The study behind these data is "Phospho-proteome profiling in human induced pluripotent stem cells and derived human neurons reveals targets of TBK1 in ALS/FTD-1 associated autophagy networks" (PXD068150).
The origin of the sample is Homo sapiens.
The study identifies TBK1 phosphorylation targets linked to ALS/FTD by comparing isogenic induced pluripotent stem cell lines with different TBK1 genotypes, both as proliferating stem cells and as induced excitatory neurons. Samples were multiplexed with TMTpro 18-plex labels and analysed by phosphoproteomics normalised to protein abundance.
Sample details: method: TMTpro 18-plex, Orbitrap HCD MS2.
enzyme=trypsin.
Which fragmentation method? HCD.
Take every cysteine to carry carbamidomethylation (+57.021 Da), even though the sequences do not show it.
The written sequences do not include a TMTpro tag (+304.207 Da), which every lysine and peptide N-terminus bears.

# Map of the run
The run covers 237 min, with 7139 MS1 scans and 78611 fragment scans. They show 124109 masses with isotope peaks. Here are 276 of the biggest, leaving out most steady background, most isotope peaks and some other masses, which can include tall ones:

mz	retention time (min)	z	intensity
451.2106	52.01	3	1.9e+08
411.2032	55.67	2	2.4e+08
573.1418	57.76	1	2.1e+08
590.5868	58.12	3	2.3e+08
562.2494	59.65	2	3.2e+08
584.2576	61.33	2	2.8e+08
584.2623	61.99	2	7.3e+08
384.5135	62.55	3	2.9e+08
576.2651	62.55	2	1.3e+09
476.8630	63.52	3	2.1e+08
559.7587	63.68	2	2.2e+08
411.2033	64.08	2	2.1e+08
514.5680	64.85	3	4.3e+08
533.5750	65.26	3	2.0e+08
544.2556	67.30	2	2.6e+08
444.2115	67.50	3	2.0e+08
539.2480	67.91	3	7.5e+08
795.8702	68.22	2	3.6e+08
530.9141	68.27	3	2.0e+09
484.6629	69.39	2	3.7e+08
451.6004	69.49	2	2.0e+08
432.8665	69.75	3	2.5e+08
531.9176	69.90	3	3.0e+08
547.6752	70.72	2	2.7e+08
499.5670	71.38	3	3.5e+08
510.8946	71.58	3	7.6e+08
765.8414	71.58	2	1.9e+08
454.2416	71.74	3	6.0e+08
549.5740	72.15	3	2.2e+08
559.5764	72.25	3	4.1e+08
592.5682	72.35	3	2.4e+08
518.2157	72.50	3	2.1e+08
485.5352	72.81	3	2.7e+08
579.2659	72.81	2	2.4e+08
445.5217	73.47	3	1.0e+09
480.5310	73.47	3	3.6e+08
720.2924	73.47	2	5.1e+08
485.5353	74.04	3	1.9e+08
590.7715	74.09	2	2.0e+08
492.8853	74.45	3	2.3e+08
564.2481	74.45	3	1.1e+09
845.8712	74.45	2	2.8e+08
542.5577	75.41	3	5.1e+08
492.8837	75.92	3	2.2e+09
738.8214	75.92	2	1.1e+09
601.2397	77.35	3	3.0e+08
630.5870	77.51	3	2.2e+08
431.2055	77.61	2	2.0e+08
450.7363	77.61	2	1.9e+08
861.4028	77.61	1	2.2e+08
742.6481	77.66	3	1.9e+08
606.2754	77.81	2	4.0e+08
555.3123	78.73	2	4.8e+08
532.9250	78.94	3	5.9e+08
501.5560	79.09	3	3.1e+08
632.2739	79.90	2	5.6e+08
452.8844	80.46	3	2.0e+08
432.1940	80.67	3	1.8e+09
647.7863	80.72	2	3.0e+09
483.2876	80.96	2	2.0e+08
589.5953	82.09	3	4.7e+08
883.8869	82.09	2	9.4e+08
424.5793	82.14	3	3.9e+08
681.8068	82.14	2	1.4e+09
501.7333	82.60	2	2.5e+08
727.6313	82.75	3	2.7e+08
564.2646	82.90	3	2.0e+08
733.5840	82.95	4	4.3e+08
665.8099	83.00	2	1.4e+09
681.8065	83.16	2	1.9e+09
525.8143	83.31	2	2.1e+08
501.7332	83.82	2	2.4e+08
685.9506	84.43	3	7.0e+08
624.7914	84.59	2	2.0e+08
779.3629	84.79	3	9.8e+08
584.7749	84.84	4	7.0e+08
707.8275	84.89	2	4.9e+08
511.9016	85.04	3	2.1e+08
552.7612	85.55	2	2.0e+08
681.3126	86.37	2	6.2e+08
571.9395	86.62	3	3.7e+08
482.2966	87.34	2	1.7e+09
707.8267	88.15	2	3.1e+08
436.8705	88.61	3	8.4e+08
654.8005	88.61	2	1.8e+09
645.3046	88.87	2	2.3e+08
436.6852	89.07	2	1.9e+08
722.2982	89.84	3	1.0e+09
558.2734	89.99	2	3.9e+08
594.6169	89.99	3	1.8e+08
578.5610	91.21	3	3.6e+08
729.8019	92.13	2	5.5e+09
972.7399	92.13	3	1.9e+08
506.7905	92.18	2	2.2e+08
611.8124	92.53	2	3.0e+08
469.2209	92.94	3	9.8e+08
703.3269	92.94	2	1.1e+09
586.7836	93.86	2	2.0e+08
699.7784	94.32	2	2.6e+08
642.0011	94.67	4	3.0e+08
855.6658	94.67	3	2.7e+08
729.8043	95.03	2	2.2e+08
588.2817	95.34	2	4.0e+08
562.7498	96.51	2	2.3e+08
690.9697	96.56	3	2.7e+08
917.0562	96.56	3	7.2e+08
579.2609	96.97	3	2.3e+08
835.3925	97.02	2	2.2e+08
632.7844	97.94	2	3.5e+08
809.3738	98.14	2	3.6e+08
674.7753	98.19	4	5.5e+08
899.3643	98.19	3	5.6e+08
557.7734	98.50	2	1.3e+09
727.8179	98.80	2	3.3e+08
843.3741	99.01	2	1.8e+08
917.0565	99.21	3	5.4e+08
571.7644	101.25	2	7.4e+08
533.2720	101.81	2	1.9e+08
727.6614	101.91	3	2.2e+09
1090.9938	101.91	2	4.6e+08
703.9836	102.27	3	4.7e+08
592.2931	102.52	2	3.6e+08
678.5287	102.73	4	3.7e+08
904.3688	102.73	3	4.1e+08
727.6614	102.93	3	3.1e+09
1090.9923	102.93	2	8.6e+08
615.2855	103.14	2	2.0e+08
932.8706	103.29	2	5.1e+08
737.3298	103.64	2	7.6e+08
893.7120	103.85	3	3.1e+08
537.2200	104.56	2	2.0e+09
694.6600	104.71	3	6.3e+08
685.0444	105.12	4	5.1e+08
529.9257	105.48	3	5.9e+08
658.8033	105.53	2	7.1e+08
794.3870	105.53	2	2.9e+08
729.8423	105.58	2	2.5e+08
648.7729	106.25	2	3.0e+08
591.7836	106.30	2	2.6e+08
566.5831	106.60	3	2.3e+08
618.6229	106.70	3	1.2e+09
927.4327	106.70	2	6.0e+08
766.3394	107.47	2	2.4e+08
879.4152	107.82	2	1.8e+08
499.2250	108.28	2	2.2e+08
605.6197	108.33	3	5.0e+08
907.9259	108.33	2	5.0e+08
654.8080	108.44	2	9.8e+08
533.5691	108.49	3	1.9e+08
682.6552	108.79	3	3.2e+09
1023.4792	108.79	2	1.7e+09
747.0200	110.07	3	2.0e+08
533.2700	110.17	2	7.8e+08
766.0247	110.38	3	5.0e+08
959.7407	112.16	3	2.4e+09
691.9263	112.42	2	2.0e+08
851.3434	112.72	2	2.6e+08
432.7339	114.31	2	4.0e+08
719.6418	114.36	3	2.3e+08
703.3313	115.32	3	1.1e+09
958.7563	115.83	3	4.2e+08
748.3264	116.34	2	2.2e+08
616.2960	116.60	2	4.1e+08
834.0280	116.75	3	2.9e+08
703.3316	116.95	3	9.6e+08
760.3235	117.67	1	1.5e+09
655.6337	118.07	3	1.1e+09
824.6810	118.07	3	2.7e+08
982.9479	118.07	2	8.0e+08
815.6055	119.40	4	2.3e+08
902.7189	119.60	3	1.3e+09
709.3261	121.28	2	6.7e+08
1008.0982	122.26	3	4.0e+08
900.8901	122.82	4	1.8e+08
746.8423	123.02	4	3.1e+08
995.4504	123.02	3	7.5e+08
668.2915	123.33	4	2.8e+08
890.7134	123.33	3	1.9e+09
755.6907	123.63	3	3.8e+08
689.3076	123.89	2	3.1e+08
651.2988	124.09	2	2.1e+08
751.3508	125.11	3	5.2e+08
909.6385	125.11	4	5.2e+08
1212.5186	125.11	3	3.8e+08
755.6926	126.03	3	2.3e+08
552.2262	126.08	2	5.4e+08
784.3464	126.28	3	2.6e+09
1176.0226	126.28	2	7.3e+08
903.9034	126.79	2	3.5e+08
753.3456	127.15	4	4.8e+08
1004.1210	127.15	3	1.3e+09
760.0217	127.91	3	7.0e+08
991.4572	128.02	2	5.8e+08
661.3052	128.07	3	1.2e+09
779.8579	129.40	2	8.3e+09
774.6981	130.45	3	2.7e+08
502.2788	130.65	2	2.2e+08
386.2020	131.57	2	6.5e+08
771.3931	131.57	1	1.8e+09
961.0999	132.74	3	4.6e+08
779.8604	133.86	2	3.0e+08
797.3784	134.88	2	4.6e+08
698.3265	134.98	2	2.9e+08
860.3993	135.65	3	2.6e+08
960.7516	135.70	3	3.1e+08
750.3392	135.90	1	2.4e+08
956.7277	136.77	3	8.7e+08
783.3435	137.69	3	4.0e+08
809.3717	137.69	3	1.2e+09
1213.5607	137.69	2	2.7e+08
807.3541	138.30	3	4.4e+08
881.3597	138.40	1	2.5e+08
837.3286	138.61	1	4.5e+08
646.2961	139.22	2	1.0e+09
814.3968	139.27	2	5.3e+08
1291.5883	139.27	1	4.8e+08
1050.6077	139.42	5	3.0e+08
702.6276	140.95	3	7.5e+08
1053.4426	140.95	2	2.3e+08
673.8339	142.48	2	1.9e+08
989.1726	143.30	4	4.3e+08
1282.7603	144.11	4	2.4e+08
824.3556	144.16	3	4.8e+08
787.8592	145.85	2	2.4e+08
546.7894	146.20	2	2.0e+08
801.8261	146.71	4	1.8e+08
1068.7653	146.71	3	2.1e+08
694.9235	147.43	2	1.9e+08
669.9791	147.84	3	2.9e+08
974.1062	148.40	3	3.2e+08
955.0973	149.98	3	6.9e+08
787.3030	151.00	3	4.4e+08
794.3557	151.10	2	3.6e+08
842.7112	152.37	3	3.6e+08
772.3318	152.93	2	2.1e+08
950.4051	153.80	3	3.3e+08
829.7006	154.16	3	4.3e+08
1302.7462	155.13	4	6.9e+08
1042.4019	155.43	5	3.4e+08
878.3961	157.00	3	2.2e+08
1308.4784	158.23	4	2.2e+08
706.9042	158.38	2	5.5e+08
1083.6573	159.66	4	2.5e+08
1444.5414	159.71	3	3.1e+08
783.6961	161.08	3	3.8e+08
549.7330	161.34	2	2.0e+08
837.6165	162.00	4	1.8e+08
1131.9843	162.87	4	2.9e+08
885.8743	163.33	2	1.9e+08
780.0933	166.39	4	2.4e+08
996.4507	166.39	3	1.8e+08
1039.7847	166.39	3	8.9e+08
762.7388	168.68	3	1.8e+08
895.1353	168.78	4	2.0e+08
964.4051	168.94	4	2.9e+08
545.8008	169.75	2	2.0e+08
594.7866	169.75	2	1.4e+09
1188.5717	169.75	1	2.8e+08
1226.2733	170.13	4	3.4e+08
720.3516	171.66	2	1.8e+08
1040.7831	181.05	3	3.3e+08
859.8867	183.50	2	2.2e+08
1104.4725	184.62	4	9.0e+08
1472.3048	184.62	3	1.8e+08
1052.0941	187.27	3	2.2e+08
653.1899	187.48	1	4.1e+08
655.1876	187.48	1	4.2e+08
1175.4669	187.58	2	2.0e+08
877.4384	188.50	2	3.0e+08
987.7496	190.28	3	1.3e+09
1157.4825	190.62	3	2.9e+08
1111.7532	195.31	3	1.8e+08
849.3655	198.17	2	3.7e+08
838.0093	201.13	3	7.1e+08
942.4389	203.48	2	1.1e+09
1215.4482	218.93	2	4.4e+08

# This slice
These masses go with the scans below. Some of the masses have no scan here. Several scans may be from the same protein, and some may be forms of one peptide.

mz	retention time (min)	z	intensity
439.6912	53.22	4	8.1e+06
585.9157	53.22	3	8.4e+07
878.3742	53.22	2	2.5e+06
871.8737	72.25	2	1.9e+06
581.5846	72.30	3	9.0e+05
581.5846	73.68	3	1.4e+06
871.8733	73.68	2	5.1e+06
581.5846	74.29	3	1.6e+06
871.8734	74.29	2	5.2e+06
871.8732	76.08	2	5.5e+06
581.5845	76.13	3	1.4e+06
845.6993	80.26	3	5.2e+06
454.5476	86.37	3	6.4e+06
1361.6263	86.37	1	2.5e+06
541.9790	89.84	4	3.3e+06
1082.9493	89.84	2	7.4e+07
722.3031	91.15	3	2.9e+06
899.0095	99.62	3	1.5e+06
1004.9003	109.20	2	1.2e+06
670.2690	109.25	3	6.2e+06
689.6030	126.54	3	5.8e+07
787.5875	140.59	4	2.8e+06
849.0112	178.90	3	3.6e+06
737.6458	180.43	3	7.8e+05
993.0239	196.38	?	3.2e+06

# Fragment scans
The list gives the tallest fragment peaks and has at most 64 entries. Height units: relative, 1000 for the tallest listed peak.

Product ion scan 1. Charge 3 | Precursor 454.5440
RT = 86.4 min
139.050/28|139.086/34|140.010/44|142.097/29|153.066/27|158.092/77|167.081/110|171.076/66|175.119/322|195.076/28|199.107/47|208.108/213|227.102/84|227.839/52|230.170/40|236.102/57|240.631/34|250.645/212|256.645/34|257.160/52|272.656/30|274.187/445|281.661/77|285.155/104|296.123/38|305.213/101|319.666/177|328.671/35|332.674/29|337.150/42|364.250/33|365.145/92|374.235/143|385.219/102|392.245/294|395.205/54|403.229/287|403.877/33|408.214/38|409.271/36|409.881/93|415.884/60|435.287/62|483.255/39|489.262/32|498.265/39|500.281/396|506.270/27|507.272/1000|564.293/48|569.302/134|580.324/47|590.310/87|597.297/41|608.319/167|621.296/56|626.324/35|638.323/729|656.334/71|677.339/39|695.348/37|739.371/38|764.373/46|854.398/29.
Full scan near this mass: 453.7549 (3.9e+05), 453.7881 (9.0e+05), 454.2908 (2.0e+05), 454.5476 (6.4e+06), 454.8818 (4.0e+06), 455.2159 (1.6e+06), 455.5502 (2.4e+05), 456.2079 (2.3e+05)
Best hit: SDTSS[+79.9663]PEVR (prob. 90%)
Source protein: Serine/arginine repetitive matrix protein 2 (SRRM2, Q9UQ35)
Annotation:
y1 +R: 175.119
y2 +V: 274.187
y3 +E: 403.229
y4 +P: 500.281
y4 2+: 250.645
b1 +S: 392.245
b2 +D: 507.272
b3 +T: 608.319
b4 +S: 695.348
y1-NH3: 158.092
y2-NH3: 257.160
y3-H2O: 385.219
y4-NH3: 483.255
y5-H3PO4: 569.302
y5-H3PO4 2+: 285.155
y6-H3PO4: 656.334
y6-H3PO4 2+: 328.671
b2-H2O: 489.262
b3-H2O: 590.310
b4-H2O: 677.339
b5-H3PO4: 764.373
a1: 364.250
a3: 580.324
internal PE-CO: 199.107
internal PE: 227.102
cleaved tag: 305.213

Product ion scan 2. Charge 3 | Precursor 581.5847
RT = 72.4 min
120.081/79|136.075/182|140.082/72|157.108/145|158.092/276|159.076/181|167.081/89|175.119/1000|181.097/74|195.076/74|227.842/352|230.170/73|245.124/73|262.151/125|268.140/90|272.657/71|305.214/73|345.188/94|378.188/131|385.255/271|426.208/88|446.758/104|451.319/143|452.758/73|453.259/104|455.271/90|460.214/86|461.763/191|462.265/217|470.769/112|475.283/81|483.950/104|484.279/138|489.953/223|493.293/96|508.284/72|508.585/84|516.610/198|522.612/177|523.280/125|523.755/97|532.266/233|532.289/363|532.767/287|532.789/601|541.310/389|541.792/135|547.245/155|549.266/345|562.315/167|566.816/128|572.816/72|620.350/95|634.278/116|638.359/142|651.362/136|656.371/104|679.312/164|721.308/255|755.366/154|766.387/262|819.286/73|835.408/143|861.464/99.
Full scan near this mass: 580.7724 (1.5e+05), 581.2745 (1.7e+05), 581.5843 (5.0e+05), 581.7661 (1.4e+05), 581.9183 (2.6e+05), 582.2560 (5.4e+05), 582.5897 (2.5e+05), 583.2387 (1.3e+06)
Best hit: STSADSASSSDT[+79.9663]SR (prob. 90%); else STSADSASSS[+79.9663]DTSR (prob. 5%)
Source protein: Serine/arginine repetitive matrix protein 2 (SRRM2, Q9UQ35)
Annotation for the first candidate:
y1 +R: 175.119
y2 +S: 262.151
y7: 819.286
b2 +ST: 493.293
b4 +SA: 651.362
b5 +D: 766.387
y1-H2O: 157.108
y1-NH3: 158.092
y2-NH3: 245.124
y3-H3PO4: 345.188
y4-H3PO4: 460.214
y5-H3PO4: 547.245
y6-H3PO4: 634.278
y7-H3PO4: 721.308
b2-H2O: 475.283
b3-H2O: 562.315
b6-H2O: 835.408
cleaved tag: 305.214

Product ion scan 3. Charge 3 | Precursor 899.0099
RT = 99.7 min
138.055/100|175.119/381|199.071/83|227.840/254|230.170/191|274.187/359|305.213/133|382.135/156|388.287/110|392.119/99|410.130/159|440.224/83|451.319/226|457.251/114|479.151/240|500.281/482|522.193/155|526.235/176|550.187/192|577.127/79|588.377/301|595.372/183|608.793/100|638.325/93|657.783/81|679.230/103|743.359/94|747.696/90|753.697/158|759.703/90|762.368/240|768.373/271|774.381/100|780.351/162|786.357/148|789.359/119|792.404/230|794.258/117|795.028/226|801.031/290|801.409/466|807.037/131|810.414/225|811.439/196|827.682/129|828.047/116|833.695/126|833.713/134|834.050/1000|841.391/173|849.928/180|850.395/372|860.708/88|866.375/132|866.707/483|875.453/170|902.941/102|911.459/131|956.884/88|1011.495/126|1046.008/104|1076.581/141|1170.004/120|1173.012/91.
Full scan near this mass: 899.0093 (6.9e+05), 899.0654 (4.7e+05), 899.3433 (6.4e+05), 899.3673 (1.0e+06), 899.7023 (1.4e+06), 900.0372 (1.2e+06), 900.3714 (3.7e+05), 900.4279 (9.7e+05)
Best hit: none found

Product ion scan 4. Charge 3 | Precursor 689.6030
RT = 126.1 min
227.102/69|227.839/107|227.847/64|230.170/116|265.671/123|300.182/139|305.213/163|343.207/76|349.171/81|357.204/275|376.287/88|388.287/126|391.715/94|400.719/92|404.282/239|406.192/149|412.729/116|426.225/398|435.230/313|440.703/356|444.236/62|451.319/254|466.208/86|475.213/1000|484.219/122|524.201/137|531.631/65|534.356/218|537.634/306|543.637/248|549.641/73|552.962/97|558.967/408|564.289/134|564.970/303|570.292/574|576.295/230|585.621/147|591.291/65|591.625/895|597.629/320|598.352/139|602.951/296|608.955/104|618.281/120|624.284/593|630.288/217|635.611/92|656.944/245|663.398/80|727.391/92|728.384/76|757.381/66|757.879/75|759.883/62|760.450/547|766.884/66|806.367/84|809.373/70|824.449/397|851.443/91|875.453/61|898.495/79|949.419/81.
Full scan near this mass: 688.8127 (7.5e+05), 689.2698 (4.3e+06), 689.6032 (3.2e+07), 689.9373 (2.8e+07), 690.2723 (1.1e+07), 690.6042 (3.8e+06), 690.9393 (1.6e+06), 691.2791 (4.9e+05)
Best hit: S[+79.9663]RS[+79.9663]NS[+79.9663]S[+79.9663]PEM[+15.9949]K (prob. 90%)
Source protein: Serine/arginine repetitive matrix protein 2 (SRRM2, Q9UQ35)
Annotation:
y1 +K: 451.319
y2 +M[+15.9949]: 598.352
y3 +E: 727.391
y4 +P: 824.449
y4 2+: 412.729
y2-CH4SO: 534.356
y3-CH4SO: 663.398
y4-CH4SO: 760.450
b2-H3PO4 2+: 265.671
b3-H3PO4 2+: 349.171
b4-H3PO4 2+: 406.192
prec-H3PO4 3+: 656.944
cleaved tag: 305.213

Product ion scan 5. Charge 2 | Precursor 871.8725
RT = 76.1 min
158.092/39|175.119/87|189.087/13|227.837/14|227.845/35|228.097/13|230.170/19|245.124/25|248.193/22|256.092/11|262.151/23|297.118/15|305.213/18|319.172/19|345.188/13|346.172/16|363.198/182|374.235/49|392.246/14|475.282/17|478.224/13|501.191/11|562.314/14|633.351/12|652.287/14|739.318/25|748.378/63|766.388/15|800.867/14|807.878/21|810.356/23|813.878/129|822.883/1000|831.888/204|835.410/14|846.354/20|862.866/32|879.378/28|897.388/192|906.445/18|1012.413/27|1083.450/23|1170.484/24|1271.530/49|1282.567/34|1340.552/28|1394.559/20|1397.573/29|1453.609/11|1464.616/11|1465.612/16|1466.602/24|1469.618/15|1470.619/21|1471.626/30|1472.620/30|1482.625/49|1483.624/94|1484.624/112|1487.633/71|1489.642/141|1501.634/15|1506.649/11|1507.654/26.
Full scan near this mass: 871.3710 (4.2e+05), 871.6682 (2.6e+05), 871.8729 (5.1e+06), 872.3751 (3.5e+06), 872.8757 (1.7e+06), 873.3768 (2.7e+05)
Best hit: S[+79.9663]TSADSASSSDTSR (prob. 90%); else ST[+79.9663]SADSASSSDTSR (prob. 5%)
Source protein: Serine/arginine repetitive matrix protein 2 (SRRM2, Q9UQ35)
Annotation for the first candidate:
y1 +R: 175.119
y2 +S: 262.151
y3 +T: 363.198
y4 +D: 478.224
y6 +SS: 652.287
y7 +S: 739.318
y8 +A: 810.356
y9 +S: 897.388
y10 +D: 1012.413
y11 +A: 1083.450
y12 +S: 1170.484
y13 +T: 1271.530
b5: 846.354
y1-NH3: 158.092
y2-NH3: 245.124
y3-H2O: 345.188
y3-NH3: 346.172
y9-H2O: 879.378
b2-H3PO4: 475.282
b3-H3PO4: 562.314
b4-H3PO4: 633.351
b5-H3PO4: 748.378
b6-H3PO4: 835.410
b7-H3PO4: 906.445
b11-H3PO4: 1282.567
prec-H3PO4 2+: 822.883
prec-H2O 2+: 862.866
internal TS: 189.087
cleaved tag: 305.213

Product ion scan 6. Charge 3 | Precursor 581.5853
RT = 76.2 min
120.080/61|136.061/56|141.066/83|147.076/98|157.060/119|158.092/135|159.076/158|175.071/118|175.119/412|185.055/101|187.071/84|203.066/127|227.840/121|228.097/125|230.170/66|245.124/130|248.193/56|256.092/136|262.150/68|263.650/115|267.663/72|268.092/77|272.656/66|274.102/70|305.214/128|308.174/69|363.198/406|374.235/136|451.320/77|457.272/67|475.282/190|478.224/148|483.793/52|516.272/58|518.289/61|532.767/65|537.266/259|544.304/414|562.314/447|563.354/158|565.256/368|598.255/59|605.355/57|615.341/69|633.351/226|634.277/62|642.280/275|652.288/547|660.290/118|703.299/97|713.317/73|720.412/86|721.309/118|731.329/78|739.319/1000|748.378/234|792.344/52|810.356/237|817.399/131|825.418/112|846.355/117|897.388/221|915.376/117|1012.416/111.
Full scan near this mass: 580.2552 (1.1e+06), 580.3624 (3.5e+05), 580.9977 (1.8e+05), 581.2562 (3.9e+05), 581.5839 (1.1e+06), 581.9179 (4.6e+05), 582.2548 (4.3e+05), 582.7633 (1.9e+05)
The same neutral mass as scan 5, in a different charge state and at about the same time. Recurring here: that scan's y2, y3, y4, y6, y7, y8, y9 and y10.
Best hit: S[+79.9663]TSADSASSSDTSR (prob. 90%); else ST[+79.9663]SADSASSSDTSR (prob. 5%)
Source protein: Serine/arginine repetitive matrix protein 2 (SRRM2, Q9UQ35)
Annotation for the first candidate:
y1 +R: 175.119
y2 +S: 262.150
y3 +T: 363.198
y4 +D: 478.224
y5 +S: 565.256
y6 +S: 652.288
y7 +S: 739.319
y8 +A: 810.356
y9 +S: 897.388
y10 +D: 1012.416
b3 +S[+79.9663]TS: 660.290
b4 +A: 731.329
b5 +D: 846.355
y1-NH3: 158.092
y2-NH3: 245.124
y6-H2O: 634.277
y7-H2O: 721.309
y8-H2O: 792.344
b2-H3PO4: 475.282
b3-H3PO4: 562.314
b3-H2O: 642.280
b4-H3PO4: 633.351
b4-H2O: 713.317
b5-H3PO4: 748.378
b6-H2O: 915.376
internal SA-H2O: 141.066
internal SS-CO: 147.076
internal SS-H2O: 157.060
internal SA: 159.076
internal SS: 175.071
internal DS-H2O: 185.055
internal AD: 187.071
internal DS: 203.066
internal SAD-H2O: 256.092
internal SAD: 274.102
cleaved tag: 305.214

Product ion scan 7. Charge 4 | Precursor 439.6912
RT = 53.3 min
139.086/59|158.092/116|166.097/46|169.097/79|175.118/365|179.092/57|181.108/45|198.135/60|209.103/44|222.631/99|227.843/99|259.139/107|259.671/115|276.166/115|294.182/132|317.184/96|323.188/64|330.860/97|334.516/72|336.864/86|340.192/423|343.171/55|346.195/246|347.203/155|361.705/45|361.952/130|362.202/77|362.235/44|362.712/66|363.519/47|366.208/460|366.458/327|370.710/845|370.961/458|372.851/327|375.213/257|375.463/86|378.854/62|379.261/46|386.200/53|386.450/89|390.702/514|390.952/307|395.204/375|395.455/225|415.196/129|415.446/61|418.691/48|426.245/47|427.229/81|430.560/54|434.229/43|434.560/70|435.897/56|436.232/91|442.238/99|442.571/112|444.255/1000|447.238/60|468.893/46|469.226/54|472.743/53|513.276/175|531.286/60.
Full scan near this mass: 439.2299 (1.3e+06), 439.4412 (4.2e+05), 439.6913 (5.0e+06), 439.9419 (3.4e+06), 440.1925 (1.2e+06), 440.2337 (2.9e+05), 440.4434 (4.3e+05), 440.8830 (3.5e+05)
Best hit: GRS[+79.9663]HS[+79.9663]RS[+79.9663]PATR (prob. 98%)
Source protein: Serine/arginine repetitive matrix protein 2 (SRRM2, Q9UQ35)
Annotation:
y1 +R: 175.118
y2 +T: 276.166
y3 +A: 347.203
y4 +P: 444.255
y4 2+: 222.631
b1 +G: 362.235
b2 2+ +R: 259.671
b3 2+ +S[+79.9663]: 343.171
y1-NH3: 158.092
y2-NH3: 259.139
y4-H2O: 426.245
y4-NH3: 427.229
y5-H3PO4: 513.276
y7-H3PO4 2+: 418.691
b3-H3PO4 2+: 294.182
b4-H3PO4 2+: 362.712
prec-H3PO4 4+: 415.196
prec-H3PO4 4+ M+1: 415.446

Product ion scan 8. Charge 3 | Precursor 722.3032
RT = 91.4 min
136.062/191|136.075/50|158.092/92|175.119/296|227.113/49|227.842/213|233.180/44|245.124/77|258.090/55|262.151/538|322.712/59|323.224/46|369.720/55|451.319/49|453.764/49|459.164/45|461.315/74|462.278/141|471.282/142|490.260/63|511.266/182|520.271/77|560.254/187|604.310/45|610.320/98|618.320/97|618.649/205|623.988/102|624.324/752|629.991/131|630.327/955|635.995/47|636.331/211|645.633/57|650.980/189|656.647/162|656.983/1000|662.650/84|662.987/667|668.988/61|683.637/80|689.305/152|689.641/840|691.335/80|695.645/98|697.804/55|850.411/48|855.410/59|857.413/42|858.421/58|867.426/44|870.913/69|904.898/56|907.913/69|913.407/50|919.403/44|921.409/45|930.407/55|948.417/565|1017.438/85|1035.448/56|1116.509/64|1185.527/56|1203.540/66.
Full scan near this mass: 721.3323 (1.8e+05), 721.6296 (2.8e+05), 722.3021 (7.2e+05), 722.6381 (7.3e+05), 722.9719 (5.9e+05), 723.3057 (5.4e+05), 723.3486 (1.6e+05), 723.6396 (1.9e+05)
Best hit: RS[+79.9663]RS[+79.9663]VS[+79.9663]PCSNVESR (prob. 98%)
Source protein: Serine/arginine repetitive matrix protein 2 (SRRM2, Q9UQ35)
Annotation:
y1 +R: 175.119
y2 +S: 262.151
y4 +VE: 490.260
y5 +N: 604.310
y6 +S: 691.335
y8 +PC: 948.417
b1 +R: 461.315
y1-NH3: 158.092
y2-NH3: 245.124
y8-H2O: 930.407
y9-H3PO4: 1017.438
y10-H3PO4: 1116.509
b6-H3PO4 2+: 560.254
prec-H3PO4 3+: 689.641
internal PCSN: 459.164

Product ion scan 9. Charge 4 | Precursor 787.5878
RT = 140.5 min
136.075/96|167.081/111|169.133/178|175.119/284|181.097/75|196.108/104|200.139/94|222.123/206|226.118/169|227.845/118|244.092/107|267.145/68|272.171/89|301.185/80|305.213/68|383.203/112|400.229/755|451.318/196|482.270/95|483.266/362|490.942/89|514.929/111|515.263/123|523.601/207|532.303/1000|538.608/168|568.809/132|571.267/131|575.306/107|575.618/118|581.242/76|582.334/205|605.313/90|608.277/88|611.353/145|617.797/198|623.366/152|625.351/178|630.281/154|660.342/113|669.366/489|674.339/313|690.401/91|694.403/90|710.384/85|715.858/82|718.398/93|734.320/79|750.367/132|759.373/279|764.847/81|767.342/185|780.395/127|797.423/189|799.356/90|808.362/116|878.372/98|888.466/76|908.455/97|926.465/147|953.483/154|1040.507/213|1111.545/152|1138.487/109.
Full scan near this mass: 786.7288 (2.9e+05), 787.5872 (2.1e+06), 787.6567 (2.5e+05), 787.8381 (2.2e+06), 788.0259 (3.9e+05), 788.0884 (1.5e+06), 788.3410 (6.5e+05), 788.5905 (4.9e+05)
Best hit: SGT[+79.9663]PPRQGS[+79.9663]IT[+79.9663]SPQANEQSVT[+79.9663]PQR (prob. 40%); else SGT[+79.9663]PPRQGS[+79.9663]ITS[+79.9663]PQANEQSVT[+79.9663]PQR (prob. 35%); else S[+79.9663]GTPPRQGS[+79.9663]IT[+79.9663]SPQANEQSVT[+79.9663]PQR (prob. 10%); else S[+79.9663]GTPPRQGS[+79.9663]ITS[+79.9663]PQANEQSVT[+79.9663]PQR (prob. 10%)
Source protein: Serine/arginine repetitive matrix protein 2 (SRRM2, Q9UQ35)
Annotation for the first candidate:
y1 +R: 175.119
y3 +PQ: 400.229
y4 +T[+79.9663]: 581.242
y6 +SV: 767.342
y9 +NEQ: 1138.487
b3 +SGT[+79.9663]: 630.281
y3-NH3: 383.203
y4-H3PO4: 483.266
y5-H3PO4: 582.334
y6-H3PO4: 669.366
y7-H3PO4: 797.423
y7-NH3: 878.372
y8-H3PO4: 926.465
y9-H3PO4: 1040.507
y10-H3PO4: 1111.545
b3-H3PO4: 532.303
b9-H3PO4 2+: 617.797
b10-H3PO4 2+: 674.339
b11-H3PO4 2+: 764.847
b12-H3PO4 2+: 808.362
internal PQ: 226.118
internal NE: 244.092
cleaved tag: 305.213

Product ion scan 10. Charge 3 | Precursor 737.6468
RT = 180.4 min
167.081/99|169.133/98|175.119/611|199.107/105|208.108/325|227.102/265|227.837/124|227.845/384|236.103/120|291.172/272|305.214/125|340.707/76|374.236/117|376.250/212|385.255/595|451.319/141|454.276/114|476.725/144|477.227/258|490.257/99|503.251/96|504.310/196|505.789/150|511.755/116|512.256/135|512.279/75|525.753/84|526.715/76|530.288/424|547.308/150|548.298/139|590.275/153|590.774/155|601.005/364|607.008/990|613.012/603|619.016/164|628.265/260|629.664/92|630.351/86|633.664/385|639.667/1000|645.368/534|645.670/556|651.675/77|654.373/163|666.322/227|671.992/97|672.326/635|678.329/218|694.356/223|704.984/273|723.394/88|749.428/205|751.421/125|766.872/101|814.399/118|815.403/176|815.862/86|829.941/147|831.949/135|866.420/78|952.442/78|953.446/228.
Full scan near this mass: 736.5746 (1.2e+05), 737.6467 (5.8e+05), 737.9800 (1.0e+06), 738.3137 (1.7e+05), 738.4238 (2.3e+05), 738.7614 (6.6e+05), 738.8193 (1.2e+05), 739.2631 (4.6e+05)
Best hit: S[+79.9663]SS[+79.9663]PVT[+79.9663]ELASRS[+79.9663]PIR (prob. 45%); else SS[+79.9663]S[+79.9663]PVT[+79.9663]ELASRS[+79.9663]PIR (prob. 25%); else S[+79.9663]S[+79.9663]SPVT[+79.9663]ELASRS[+79.9663]PIR (prob. 10%)
Source protein: Serine/arginine repetitive matrix protein 2 (SRRM2, Q9UQ35), if the peptide is right
Annotation for the first candidate:
y1 +R: 175.119
y3 +PI: 385.255
y7: 866.420
y8 2+ +L: 490.257
y4-H3PO4: 454.276
y9-H3PO4 2+: 505.789
y12-H3PO4 2+: 694.356
b3-H3PO4: 628.265
prec-H3PO4 3+: 704.984
cleaved tag: 305.214

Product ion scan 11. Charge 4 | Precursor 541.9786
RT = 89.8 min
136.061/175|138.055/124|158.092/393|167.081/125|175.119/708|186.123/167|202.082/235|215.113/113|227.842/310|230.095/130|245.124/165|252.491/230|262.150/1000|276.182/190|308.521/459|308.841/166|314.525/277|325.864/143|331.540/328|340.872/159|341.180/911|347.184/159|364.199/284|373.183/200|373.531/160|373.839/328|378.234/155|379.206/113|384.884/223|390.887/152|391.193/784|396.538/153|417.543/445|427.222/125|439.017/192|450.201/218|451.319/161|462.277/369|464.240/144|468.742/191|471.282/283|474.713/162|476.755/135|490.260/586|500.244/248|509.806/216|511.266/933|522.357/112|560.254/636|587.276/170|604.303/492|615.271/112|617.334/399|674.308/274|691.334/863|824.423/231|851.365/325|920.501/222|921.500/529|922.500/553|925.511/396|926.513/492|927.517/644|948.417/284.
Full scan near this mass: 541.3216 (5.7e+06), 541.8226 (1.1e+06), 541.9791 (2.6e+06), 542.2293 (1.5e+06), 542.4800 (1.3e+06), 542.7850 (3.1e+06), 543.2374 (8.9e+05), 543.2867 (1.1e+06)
Best hit: no confident match

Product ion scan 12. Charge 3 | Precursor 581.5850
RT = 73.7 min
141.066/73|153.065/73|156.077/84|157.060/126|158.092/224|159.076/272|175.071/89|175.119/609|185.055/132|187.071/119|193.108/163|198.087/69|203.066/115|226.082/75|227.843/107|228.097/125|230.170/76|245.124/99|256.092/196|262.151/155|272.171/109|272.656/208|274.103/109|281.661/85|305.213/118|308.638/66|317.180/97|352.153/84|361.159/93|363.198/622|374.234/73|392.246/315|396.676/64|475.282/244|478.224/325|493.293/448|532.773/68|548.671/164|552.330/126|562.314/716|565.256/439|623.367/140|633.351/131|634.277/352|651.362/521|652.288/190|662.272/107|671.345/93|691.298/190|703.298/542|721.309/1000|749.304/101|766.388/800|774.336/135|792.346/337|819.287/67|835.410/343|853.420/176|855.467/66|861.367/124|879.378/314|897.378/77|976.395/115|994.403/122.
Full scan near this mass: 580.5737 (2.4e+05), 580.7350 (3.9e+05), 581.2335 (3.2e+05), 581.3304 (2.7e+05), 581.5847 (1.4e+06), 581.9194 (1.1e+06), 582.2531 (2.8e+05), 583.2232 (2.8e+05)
The same precursor as scan 2. A modification may sit on another residue here, which would move the fragments between the two sites. Recurring here: that scan's b2, b4, b5, y1, y2 and y7.
Best hit: STSADSAS[+79.9663]SSDTSR (prob. 60%); else STSADSASS[+79.9663]SDTSR (prob. 35%)
Source protein: Serine/arginine repetitive matrix protein 2 (SRRM2, Q9UQ35)
Annotation for the first candidate:
y1 +R: 175.119
y2 +S: 262.151
y3 +T: 363.198
y4 +D: 478.224
y5 +S: 565.256
y6 +S: 652.288
y7 +S[+79.9663]: 819.287
b1 +S: 392.246
b2 +T: 493.293
b4 +SA: 651.362
b5 +D: 766.388
b6 +S: 853.420
y1-NH3: 158.092
y2-NH3: 245.124
y6-H2O: 634.277
y7-H3PO4: 721.309
y7-H3PO4 2+: 361.159
y8-H3PO4: 792.346
y8-H3PO4 2+: 396.676
y9-H3PO4: 879.378
y10-H3PO4: 994.403
b2-H2O: 475.282
b3-H2O: 562.314
b4-H2O: 633.351
b6-H2O: 835.410
a3: 552.330
a4: 623.367
internal SA-H2O: 141.066
internal SS-H2O: 157.060
internal SA: 159.076
internal SS: 175.071
internal DS-H2O: 185.055
internal AD: 187.071
internal DS: 203.066
internal SAD-H2O: 256.092
internal SAD: 274.103
cleaved tag: 305.213

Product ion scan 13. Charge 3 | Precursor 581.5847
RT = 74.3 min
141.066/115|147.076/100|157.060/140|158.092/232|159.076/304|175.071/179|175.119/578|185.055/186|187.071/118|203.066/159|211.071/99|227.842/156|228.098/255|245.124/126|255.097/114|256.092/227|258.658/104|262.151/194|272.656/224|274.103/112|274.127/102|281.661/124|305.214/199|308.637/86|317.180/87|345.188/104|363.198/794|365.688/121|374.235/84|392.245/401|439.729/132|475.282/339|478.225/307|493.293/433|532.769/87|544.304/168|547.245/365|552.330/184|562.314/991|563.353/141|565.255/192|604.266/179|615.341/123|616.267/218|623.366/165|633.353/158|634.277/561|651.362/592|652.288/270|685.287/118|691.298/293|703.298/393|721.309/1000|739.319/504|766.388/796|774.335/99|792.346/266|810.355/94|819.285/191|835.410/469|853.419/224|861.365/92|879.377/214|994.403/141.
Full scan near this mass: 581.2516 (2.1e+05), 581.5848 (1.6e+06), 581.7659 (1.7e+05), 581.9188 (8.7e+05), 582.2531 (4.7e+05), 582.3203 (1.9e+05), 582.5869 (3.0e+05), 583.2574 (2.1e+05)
Best hit: STSADSAS[+79.9663]SSDTSR (prob. 40%); else STSADSASSS[+79.9663]DTSR (prob. 35%); else STSADSASS[+79.9663]SDTSR (prob. 25%)
Source protein: Serine/arginine repetitive matrix protein 2 (SRRM2, Q9UQ35)
Annotation for the first candidate:
y1 +R: 175.119
y2 +S: 262.151
y3 +T: 363.198
y4 +D: 478.225
y5 +S: 565.255
y6 +S: 652.288
y7 +S[+79.9663]: 819.285
b1 +S: 392.245
b2 +T: 493.293
b4 +SA: 651.362
b5 +D: 766.388
b6 +S: 853.419
y1-NH3: 158.092
y2-NH3: 245.124
y3-H2O: 345.188
y5-H2O: 547.245
y5-H2O 2+: 274.127
y6-H2O: 634.277
y7-H3PO4: 721.309
y8-H3PO4: 792.346
y9-H3PO4: 879.377
y10-H3PO4: 994.403
b2-H2O: 475.282
b3-H2O: 562.314
b4-H2O: 633.353
b6-H2O: 835.410
a3: 552.330
a4: 623.366
internal SA-H2O: 141.066
internal SS-CO: 147.076
internal SS-H2O: 157.060
internal SA: 159.076
internal SS: 175.071
internal DS-H2O: 185.055
internal AD: 187.071
internal DS: 203.066
internal SAD-H2O: 256.092
internal SAD: 274.103
cleaved tag: 305.214

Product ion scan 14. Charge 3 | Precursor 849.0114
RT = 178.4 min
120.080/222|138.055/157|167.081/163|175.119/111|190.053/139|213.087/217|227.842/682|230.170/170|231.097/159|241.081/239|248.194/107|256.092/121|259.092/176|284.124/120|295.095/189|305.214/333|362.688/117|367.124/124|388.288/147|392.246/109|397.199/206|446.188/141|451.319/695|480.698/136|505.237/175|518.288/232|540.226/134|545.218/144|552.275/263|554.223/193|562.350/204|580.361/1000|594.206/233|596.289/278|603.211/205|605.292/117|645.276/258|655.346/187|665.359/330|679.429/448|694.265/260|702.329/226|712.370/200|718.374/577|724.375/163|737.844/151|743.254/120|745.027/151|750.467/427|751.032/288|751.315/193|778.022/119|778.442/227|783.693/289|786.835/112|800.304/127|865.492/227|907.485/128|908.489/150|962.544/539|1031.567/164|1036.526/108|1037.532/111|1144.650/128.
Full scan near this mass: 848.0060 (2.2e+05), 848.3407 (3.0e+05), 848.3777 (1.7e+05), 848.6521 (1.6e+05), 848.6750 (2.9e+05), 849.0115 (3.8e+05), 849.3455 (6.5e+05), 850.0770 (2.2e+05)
Best hit: SS[+79.9663]GHS[+79.9663]S[+79.9663]SELS[+79.9663]PDAVEK (prob. 40%); else SS[+79.9663]GHS[+79.9663]SS[+79.9663]ELS[+79.9663]PDAVEK (prob. 35%); else SS[+79.9663]GHSS[+79.9663]S[+79.9663]ELS[+79.9663]PDAVEK (prob. 15%)
Source protein: Serine/arginine repetitive matrix protein 2 (SRRM2, Q9UQ35)
Annotation for the first candidate:
y1 +K: 451.319
y2 +E: 580.361
y3 +V: 679.429
y4 +A: 750.467
y5 +D: 865.492
y6 +P: 962.544
b1 +S: 392.246
y2-H2O: 562.350
y7-H3PO4: 1031.567
y8-H3PO4: 1144.650
b3-H3PO4: 518.288
b4-H3PO4: 655.346
b8-H3PO4 2+: 603.211
b10-H3PO4 2+: 743.254
internal PDA: 284.124
cleaved tag: 305.214

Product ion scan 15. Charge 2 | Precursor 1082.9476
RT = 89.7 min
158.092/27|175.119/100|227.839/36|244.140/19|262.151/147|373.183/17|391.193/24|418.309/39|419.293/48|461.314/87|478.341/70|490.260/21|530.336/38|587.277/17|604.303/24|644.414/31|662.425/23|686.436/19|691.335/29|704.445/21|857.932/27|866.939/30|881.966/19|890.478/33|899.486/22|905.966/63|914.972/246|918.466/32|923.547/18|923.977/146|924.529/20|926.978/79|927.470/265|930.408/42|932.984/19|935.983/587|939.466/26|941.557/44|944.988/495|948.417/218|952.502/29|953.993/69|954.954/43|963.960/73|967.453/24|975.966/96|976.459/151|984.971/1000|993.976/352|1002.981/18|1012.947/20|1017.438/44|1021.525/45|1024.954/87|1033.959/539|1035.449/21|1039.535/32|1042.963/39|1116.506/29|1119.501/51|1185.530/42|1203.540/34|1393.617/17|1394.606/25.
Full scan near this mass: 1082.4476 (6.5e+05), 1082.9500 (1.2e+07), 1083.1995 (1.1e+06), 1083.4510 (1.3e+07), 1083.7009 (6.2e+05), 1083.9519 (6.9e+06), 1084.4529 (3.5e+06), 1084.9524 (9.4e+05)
Same neutral mass as scan 8, at another charge, but 2 min earlier. Shared peaks include that scan's b1, y1, y2, y4, y5, y6 and y8.
Best hit: RS[+79.9663]RS[+79.9663]VS[+79.9663]PCSNVESR (prob. 95%)
Source protein: Serine/arginine repetitive matrix protein 2 (SRRM2, Q9UQ35)
Annotation:
y1 +R: 175.119
y2 +S: 262.151
y3 +E: 391.193
y4 +V: 490.260
y5 +N: 604.303
y6 +S: 691.335
y8 +PC: 948.417
b1 +R: 461.314
y1-NH3: 158.092
y2-H2O: 244.140
y3-H2O: 373.183
y5-NH3: 587.277
y8-H2O: 930.408
y9-H3PO4: 1017.438
y10-H3PO4: 1116.506
b2-H3PO4: 530.336
b3-H3PO4: 686.436
b5-H3PO4: 952.502
b6-H3PO4: 1119.501
prec-H3PO4 2+: 1033.959

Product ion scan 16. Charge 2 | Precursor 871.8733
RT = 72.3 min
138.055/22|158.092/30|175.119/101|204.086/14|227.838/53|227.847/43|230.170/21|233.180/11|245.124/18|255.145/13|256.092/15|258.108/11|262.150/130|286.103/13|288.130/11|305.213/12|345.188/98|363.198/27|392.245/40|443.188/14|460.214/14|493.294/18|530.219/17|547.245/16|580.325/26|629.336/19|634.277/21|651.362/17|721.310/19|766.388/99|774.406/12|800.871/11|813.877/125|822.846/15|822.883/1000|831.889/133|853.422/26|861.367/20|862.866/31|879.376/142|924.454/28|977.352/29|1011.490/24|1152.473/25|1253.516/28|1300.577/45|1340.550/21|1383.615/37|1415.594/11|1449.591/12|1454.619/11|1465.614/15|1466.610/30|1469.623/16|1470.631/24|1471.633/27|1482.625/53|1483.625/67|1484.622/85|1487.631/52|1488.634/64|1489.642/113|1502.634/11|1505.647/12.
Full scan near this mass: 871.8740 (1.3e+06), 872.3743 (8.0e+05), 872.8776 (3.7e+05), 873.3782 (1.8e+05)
Same neutral mass as scan 2, in a different charge state and at about the same time. Shared peaks include scan 2's b2, b4, b5, y1 and y2.
Best hit: STSADSASSSDT[+79.9663]SR (prob. 90%); else STSADSASSS[+79.9663]DTSR (prob. 5%)
Source protein: Serine/arginine repetitive matrix protein 2 (SRRM2, Q9UQ35)
Annotation for the first candidate:
y1 +R: 175.119
y2 +S: 262.150
y9: 977.352
b1 +S: 392.245
b2 +T: 493.294
b3 +S: 580.325
b4 +A: 651.362
b5 +D: 766.388
b6 +S: 853.422
b7 +A: 924.454
b8 +S: 1011.490
b11 +SSD: 1300.577
y1-NH3: 158.092
y2-NH3: 245.124
y3-H3PO4: 345.188
y4-H3PO4: 460.214
y5-H3PO4: 547.245
y6-H3PO4: 634.277
y7-H3PO4: 721.310
y9-H3PO4: 879.376
y12-H3PO4: 1152.473
y13-H3PO4: 1253.516
b12-H3PO4: 1383.615
prec-H3PO4 2+: 822.883
prec-H2O 2+: 862.866
cleaved tag: 305.213

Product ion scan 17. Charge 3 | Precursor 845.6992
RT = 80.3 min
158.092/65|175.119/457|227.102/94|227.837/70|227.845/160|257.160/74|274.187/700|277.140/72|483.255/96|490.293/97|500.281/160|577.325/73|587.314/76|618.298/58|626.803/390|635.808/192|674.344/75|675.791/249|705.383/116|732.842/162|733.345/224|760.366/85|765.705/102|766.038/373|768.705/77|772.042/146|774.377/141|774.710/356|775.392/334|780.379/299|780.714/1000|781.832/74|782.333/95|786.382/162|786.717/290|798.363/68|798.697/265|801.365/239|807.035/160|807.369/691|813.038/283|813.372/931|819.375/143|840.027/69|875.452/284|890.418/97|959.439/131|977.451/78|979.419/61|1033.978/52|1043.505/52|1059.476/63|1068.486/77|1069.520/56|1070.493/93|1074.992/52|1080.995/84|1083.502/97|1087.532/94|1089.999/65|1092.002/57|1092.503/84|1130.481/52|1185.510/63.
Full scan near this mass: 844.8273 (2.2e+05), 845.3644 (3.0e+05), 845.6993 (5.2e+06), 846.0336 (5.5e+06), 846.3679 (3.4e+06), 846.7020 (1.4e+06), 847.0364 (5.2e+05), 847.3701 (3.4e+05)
Relative to scan 1, the neutral mass is about 1173.47 Da heavier. The peaks in common include scan 1's y1, y2 and y4.
Best hit: GQSQTS[+79.9663]PDHRS[+79.9663]DTSSPEVR (prob. 85%); else GQSQT[+79.9663]SPDHRS[+79.9663]DTSSPEVR (prob. 10%)
Source protein: Serine/arginine repetitive matrix protein 2 (SRRM2, Q9UQ35)
Annotation for the first candidate:
y1 +R: 175.119
y2 +V: 274.187
y4 +PE: 500.281
y5 +S: 587.314
y6 +S: 674.344
y7 +T: 775.392
y8 +D: 890.418
y11 2+ +HRS[+79.9663]: 675.791
y13 2+ +PD: 781.832
b2 +GQ: 490.293
b3 +S: 577.325
b4 +Q: 705.383
b8: 1185.510
y1-NH3: 158.092
y2-NH3: 257.160
y4-NH3: 483.255
y9-H3PO4: 959.439
y11-H3PO4 2+: 626.803
y13-H3PO4 2+: 732.842
b6-H3PO4: 875.452
b8-H3PO4: 1087.532
prec-H3PO4 3+: 813.038
prec-NH3 3+: 840.027
y13-H3PO4 2+ M+1: 733.345
y13 2+ M+1: 782.333

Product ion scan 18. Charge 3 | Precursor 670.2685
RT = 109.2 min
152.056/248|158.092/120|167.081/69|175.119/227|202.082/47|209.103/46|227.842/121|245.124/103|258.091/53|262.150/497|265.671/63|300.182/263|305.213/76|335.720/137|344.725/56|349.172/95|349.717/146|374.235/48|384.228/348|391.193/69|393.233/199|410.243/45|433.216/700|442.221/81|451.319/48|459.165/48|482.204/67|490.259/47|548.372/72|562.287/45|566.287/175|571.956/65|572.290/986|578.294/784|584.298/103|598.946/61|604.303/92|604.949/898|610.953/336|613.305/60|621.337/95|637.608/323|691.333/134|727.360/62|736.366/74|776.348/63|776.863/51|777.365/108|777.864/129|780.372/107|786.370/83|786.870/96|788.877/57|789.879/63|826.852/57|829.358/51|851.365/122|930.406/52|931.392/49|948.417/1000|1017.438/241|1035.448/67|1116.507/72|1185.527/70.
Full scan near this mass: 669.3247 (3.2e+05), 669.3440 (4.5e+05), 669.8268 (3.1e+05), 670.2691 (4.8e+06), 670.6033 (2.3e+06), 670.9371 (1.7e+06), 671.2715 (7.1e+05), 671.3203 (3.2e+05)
Against scan 15, this peptide measures about 156.10 Da lighter. Recurring here: that scan's y1, y2, y3, y4, y5, y6 and y8.
Best hit: S[+79.9663]RS[+79.9663]VS[+79.9663]PCSNVESR (prob. 99%)
Source protein: Serine/arginine repetitive matrix protein 2 (SRRM2, Q9UQ35)
Annotation:
y1 +R: 175.119
y2 +S: 262.150
y3 +E: 391.193
y4 +V: 490.259
y5 +N: 604.303
y6 +S: 691.333
y7 +C: 851.365
y8 +P: 948.417
y1-NH3: 158.092
y2-NH3: 245.124
y8-H2O: 930.406
y8-NH3: 931.392
y9-H3PO4: 1017.438
y10-H3PO4: 1116.507
b2-H3PO4 2+: 265.671
b3-H3PO4 2+: 349.172
b5-H3PO4 2+: 482.204
prec-H3PO4 3+: 637.608
internal PCSN: 459.165
cleaved tag: 305.213

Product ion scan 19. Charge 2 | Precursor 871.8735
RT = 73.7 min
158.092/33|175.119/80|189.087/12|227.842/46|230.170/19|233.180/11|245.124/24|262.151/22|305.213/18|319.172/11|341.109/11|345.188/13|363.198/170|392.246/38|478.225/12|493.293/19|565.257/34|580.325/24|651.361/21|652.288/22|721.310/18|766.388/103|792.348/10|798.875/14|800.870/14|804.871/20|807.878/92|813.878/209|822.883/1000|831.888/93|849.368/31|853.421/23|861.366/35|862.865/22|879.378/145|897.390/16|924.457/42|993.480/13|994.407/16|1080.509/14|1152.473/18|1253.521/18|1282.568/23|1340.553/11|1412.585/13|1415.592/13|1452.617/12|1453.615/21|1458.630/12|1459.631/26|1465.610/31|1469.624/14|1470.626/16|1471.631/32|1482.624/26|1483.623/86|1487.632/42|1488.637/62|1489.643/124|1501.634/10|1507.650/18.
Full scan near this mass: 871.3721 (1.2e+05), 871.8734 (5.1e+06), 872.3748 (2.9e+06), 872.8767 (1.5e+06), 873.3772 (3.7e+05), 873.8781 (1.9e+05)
Same neutral mass as scan 2, in a different charge state. A modification may sit on another residue here, which would move the fragments between the two sites. The peaks in common include scan 2's b2, b4, b5, y1 and y2.
Best hit: STSADSAS[+79.9663]SSDTSR (prob. 95%)
Source protein: Serine/arginine repetitive matrix protein 2 (SRRM2, Q9UQ35)
Annotation:
y1 +R: 175.119
y2 +S: 262.151
y3 +T: 363.198
y4 +D: 478.225
y5 +S: 565.257
y6 +S: 652.288
b1 +S: 392.246
b2 +T: 493.293
b3 +S: 580.325
b4 +A: 651.361
b5 +D: 766.388
b6 +S: 853.421
b7 +A: 924.457
y1-NH3: 158.092
y2-NH3: 245.124
y3-H2O: 345.188
y7-H3PO4: 721.310
y8-H3PO4: 792.348
y9-H3PO4: 879.378
y10-H3PO4: 994.407
y12-H3PO4: 1152.473
y13-H3PO4: 1253.521
b8-H3PO4: 993.480
b9-H3PO4: 1080.509
b11-H3PO4: 1282.568
prec-H3PO4 2+: 822.883
prec-H2O 2+: 862.865
internal TS: 189.087
cleaved tag: 305.213

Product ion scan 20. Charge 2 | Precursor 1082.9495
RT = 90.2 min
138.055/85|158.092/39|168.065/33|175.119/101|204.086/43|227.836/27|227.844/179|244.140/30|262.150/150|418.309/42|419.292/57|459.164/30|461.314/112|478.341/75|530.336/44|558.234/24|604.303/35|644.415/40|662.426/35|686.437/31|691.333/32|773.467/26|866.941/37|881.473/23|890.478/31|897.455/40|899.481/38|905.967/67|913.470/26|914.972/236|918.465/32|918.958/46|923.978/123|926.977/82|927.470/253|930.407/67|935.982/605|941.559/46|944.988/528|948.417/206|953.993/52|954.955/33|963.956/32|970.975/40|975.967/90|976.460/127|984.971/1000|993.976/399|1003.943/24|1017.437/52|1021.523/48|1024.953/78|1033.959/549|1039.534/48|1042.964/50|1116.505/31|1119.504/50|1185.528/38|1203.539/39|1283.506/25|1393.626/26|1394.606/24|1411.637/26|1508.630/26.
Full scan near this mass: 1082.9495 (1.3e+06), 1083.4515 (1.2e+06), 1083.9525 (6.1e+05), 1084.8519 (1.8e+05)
Same neutral mass as scan 8, in a different charge state. Shared peaks include that scan's b1, y1, y2, y5, y6 and y8.
Best hit: RS[+79.9663]RS[+79.9663]VS[+79.9663]PCSNVESR (prob. 95%)
Source protein: Serine/arginine repetitive matrix protein 2 (SRRM2, Q9UQ35)
Annotation:
y1 +R: 175.119
y2 +S: 262.150
y5 +NVE: 604.303
y6 +S: 691.333
y8 +PC: 948.417
b1 +R: 461.314
y1-NH3: 158.092
y2-H2O: 244.140
y8-H2O: 930.407
y9-H3PO4: 1017.437
y10-H3PO4: 1116.505
y11-H3PO4: 1283.506
b2-H3PO4: 530.336
b3-H3PO4: 686.437
b6-H3PO4: 1119.504
prec-H3PO4 2+: 1033.959
internal PCSN: 459.164
internal PCSNV: 558.234

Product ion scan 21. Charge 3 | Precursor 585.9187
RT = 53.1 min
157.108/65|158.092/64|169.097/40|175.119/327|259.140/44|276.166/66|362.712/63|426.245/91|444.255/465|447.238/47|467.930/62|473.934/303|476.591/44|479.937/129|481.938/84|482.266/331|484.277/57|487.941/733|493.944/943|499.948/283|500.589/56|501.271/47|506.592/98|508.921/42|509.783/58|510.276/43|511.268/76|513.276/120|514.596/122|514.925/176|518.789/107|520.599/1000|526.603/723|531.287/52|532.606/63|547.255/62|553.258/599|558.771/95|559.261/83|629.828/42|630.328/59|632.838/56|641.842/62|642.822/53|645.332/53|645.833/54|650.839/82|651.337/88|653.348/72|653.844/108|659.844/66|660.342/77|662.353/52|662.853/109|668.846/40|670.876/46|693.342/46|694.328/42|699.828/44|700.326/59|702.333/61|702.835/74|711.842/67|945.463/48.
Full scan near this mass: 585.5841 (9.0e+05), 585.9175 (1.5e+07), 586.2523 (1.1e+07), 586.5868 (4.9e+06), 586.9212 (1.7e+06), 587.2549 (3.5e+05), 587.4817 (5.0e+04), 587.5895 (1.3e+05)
The same neutral mass as scan 7, at another charge and at about the same time. Shared peaks include scan 7's y1, y2 and y4.
Best hit: GRS[+79.9663]HS[+79.9663]RS[+79.9663]PATR (prob. 80%)
Source protein: Serine/arginine repetitive matrix protein 2 (SRRM2, Q9UQ35), if the peptide is right
Annotation:
y1 +R: 175.119
y2 +T: 276.166
y4 +PA: 444.255
y1-H2O: 157.108
y1-NH3: 158.092
y2-NH3: 259.140
y4-H2O: 426.245
y5-H3PO4: 513.276
b4-H3PO4 2+: 362.712
prec-H3PO4 3+: 553.258

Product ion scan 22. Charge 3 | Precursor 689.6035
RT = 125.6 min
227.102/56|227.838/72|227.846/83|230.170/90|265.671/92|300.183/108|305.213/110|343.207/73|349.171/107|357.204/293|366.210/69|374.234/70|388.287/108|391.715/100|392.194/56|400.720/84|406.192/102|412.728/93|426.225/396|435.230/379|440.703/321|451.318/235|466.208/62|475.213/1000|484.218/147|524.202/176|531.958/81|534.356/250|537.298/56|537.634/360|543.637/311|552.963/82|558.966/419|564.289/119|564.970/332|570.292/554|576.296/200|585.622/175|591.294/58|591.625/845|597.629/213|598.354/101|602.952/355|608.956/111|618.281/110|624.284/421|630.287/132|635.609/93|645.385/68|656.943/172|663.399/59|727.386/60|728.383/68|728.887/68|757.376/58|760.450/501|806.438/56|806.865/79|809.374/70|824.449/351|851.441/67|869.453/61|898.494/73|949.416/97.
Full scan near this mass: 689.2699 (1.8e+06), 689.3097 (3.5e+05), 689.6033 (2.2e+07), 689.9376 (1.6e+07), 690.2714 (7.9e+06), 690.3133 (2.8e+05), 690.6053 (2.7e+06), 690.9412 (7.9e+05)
Same precursor as scan 4. Shared peaks include scan 4's y1, y2, y4 and y4 2+.
Best hit: S[+79.9663]RS[+79.9663]NS[+79.9663]S[+79.9663]PEM[+15.9949]K (prob. 90%)
Source protein: Serine/arginine repetitive matrix protein 2 (SRRM2, Q9UQ35)
Annotation:
y1 +K: 451.318
y2 +M[+15.9949]: 598.354
y4 +PE: 824.449
y4 2+: 412.728
y2-CH4SO: 534.356
y3-CH4SO: 663.399
y4-CH4SO: 760.450
y4-H2O: 806.438
b2-H3PO4 2+: 265.671
b3-H3PO4 2+: 349.171
b4-H3PO4 2+: 406.192
prec-H3PO4 3+: 656.943
cleaved tag: 305.213

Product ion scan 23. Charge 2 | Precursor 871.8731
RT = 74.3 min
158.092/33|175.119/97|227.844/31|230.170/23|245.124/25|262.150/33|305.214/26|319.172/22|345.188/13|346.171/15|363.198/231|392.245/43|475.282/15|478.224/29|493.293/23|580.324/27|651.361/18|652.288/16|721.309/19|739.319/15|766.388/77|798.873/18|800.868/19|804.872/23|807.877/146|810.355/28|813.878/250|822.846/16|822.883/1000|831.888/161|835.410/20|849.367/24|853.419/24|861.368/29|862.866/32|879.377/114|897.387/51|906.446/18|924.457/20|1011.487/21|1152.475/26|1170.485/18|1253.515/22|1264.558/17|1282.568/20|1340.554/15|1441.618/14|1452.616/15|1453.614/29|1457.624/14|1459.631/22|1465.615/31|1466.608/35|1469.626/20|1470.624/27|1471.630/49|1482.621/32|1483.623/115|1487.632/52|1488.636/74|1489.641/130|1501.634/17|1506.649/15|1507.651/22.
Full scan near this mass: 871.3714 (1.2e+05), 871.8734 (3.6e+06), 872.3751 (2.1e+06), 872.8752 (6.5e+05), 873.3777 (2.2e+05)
Best hit: STSADS[+79.9663]ASSSDTSR (prob. 45%); else STSADSAS[+79.9663]SSDTSR (prob. 25%); else STSADSASS[+79.9663]SDTSR (prob. 15%); else STSADSASSS[+79.9663]DTSR (prob. 10%)
Source protein: Serine/arginine repetitive matrix protein 2 (SRRM2, Q9UQ35)
Annotation for the first candidate:
y1 +R: 175.119
y2 +S: 262.150
y3 +T: 363.198
y4 +D: 478.224
y6 +SS: 652.288
y7 +S: 739.319
y8 +A: 810.355
b1 +S: 392.245
b2 +T: 493.293
b3 +S: 580.324
b4 +A: 651.361
b5 +D: 766.388
y1-NH3: 158.092
y2-NH3: 245.124
y3-H2O: 345.188
y3-NH3: 346.171
y7-H2O: 721.309
y9-H3PO4: 879.377
y12-H3PO4: 1152.475
y13-H3PO4: 1253.515
b2-H2O: 475.282
b6-H3PO4: 835.410
b7-H3PO4: 906.446
b11-H3PO4: 1282.568
prec-H3PO4 2+: 822.883
prec-H2O 2+: 862.866
cleaved tag: 305.214

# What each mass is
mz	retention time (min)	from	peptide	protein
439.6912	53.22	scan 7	GRS[+79.9663]HS[+79.9663]RS[+79.9663]PATR	SRRM2
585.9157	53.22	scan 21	GRS[+79.9663]HS[+79.9663]RS[+79.9663]PATR (uncertain)	SRRM2, if the peptide is right
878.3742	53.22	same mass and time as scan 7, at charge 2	GRS[+79.9663]HS[+79.9663]RS[+79.9663]PATR	SRRM2
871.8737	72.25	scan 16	STSADSASSSDT[+79.9663]SR (site uncertain)	SRRM2
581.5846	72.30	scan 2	STSADSASSSDT[+79.9663]SR (site uncertain)	SRRM2
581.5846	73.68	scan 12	STSADSAS[+79.9663]SSDTSR (site uncertain)	SRRM2
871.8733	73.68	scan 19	STSADSAS[+79.9663]SSDTSR	SRRM2
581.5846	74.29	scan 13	STSADSAS[+79.9663]SSDTSR (site uncertain)	SRRM2
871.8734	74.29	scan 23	STSADS[+79.9663]ASSSDTSR (site uncertain)	SRRM2
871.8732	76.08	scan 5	S[+79.9663]TSADSASSSDTSR (site uncertain)	SRRM2
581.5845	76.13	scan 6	S[+79.9663]TSADSASSSDTSR (site uncertain)	SRRM2
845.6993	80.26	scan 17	GQSQTS[+79.9663]PDHRS[+79.9663]DTSSPEVR (site uncertain)	SRRM2
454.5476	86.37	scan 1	SDTSS[+79.9663]PEVR	SRRM2
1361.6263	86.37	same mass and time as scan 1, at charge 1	SDTSS[+79.9663]PEVR	SRRM2
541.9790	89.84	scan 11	no label	-
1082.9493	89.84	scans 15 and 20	RS[+79.9663]RS[+79.9663]VS[+79.9663]PCSNVESR	SRRM2
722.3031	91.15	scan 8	RS[+79.9663]RS[+79.9663]VS[+79.9663]PCSNVESR	SRRM2
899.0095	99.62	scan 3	no label	-
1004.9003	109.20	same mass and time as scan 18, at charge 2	S[+79.9663]RS[+79.9663]VS[+79.9663]PCSNVESR	SRRM2
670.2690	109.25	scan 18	S[+79.9663]RS[+79.9663]VS[+79.9663]PCSNVESR	SRRM2
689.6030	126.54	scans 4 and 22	S[+79.9663]RS[+79.9663]NS[+79.9663]S[+79.9663]PEM[+15.9949]K	SRRM2
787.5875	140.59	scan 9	SGT[+79.9663]PPRQGS[+79.9663]IT[+79.9663]SPQANEQSVT[+79.9663]PQR (site uncertain)	SRRM2
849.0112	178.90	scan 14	SS[+79.9663]GHS[+79.9663]S[+79.9663]SELS[+79.9663]PDAVEK (site uncertain)	SRRM2
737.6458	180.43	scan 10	S[+79.9663]SS[+79.9663]PVT[+79.9663]ELASRS[+79.9663]PIR (only a guess)	SRRM2, if the peptide is right
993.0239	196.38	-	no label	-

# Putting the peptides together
- Scans 1, 2, 4, 5, 6, 7, 8, 9, 12, 13, 14, 15, 16, 17, 18, 19, 20, 22 and 23: 9 peptides of Serine/arginine repetitive matrix protein 2 (SRRM2, Q9UQ35). These scans cover residues 263-276, 560-570, 741-750, 846-869, 949-962, 1059-1077 and 1378-1393 of its 2752 residues. Scans 10 and 21 may belong here too.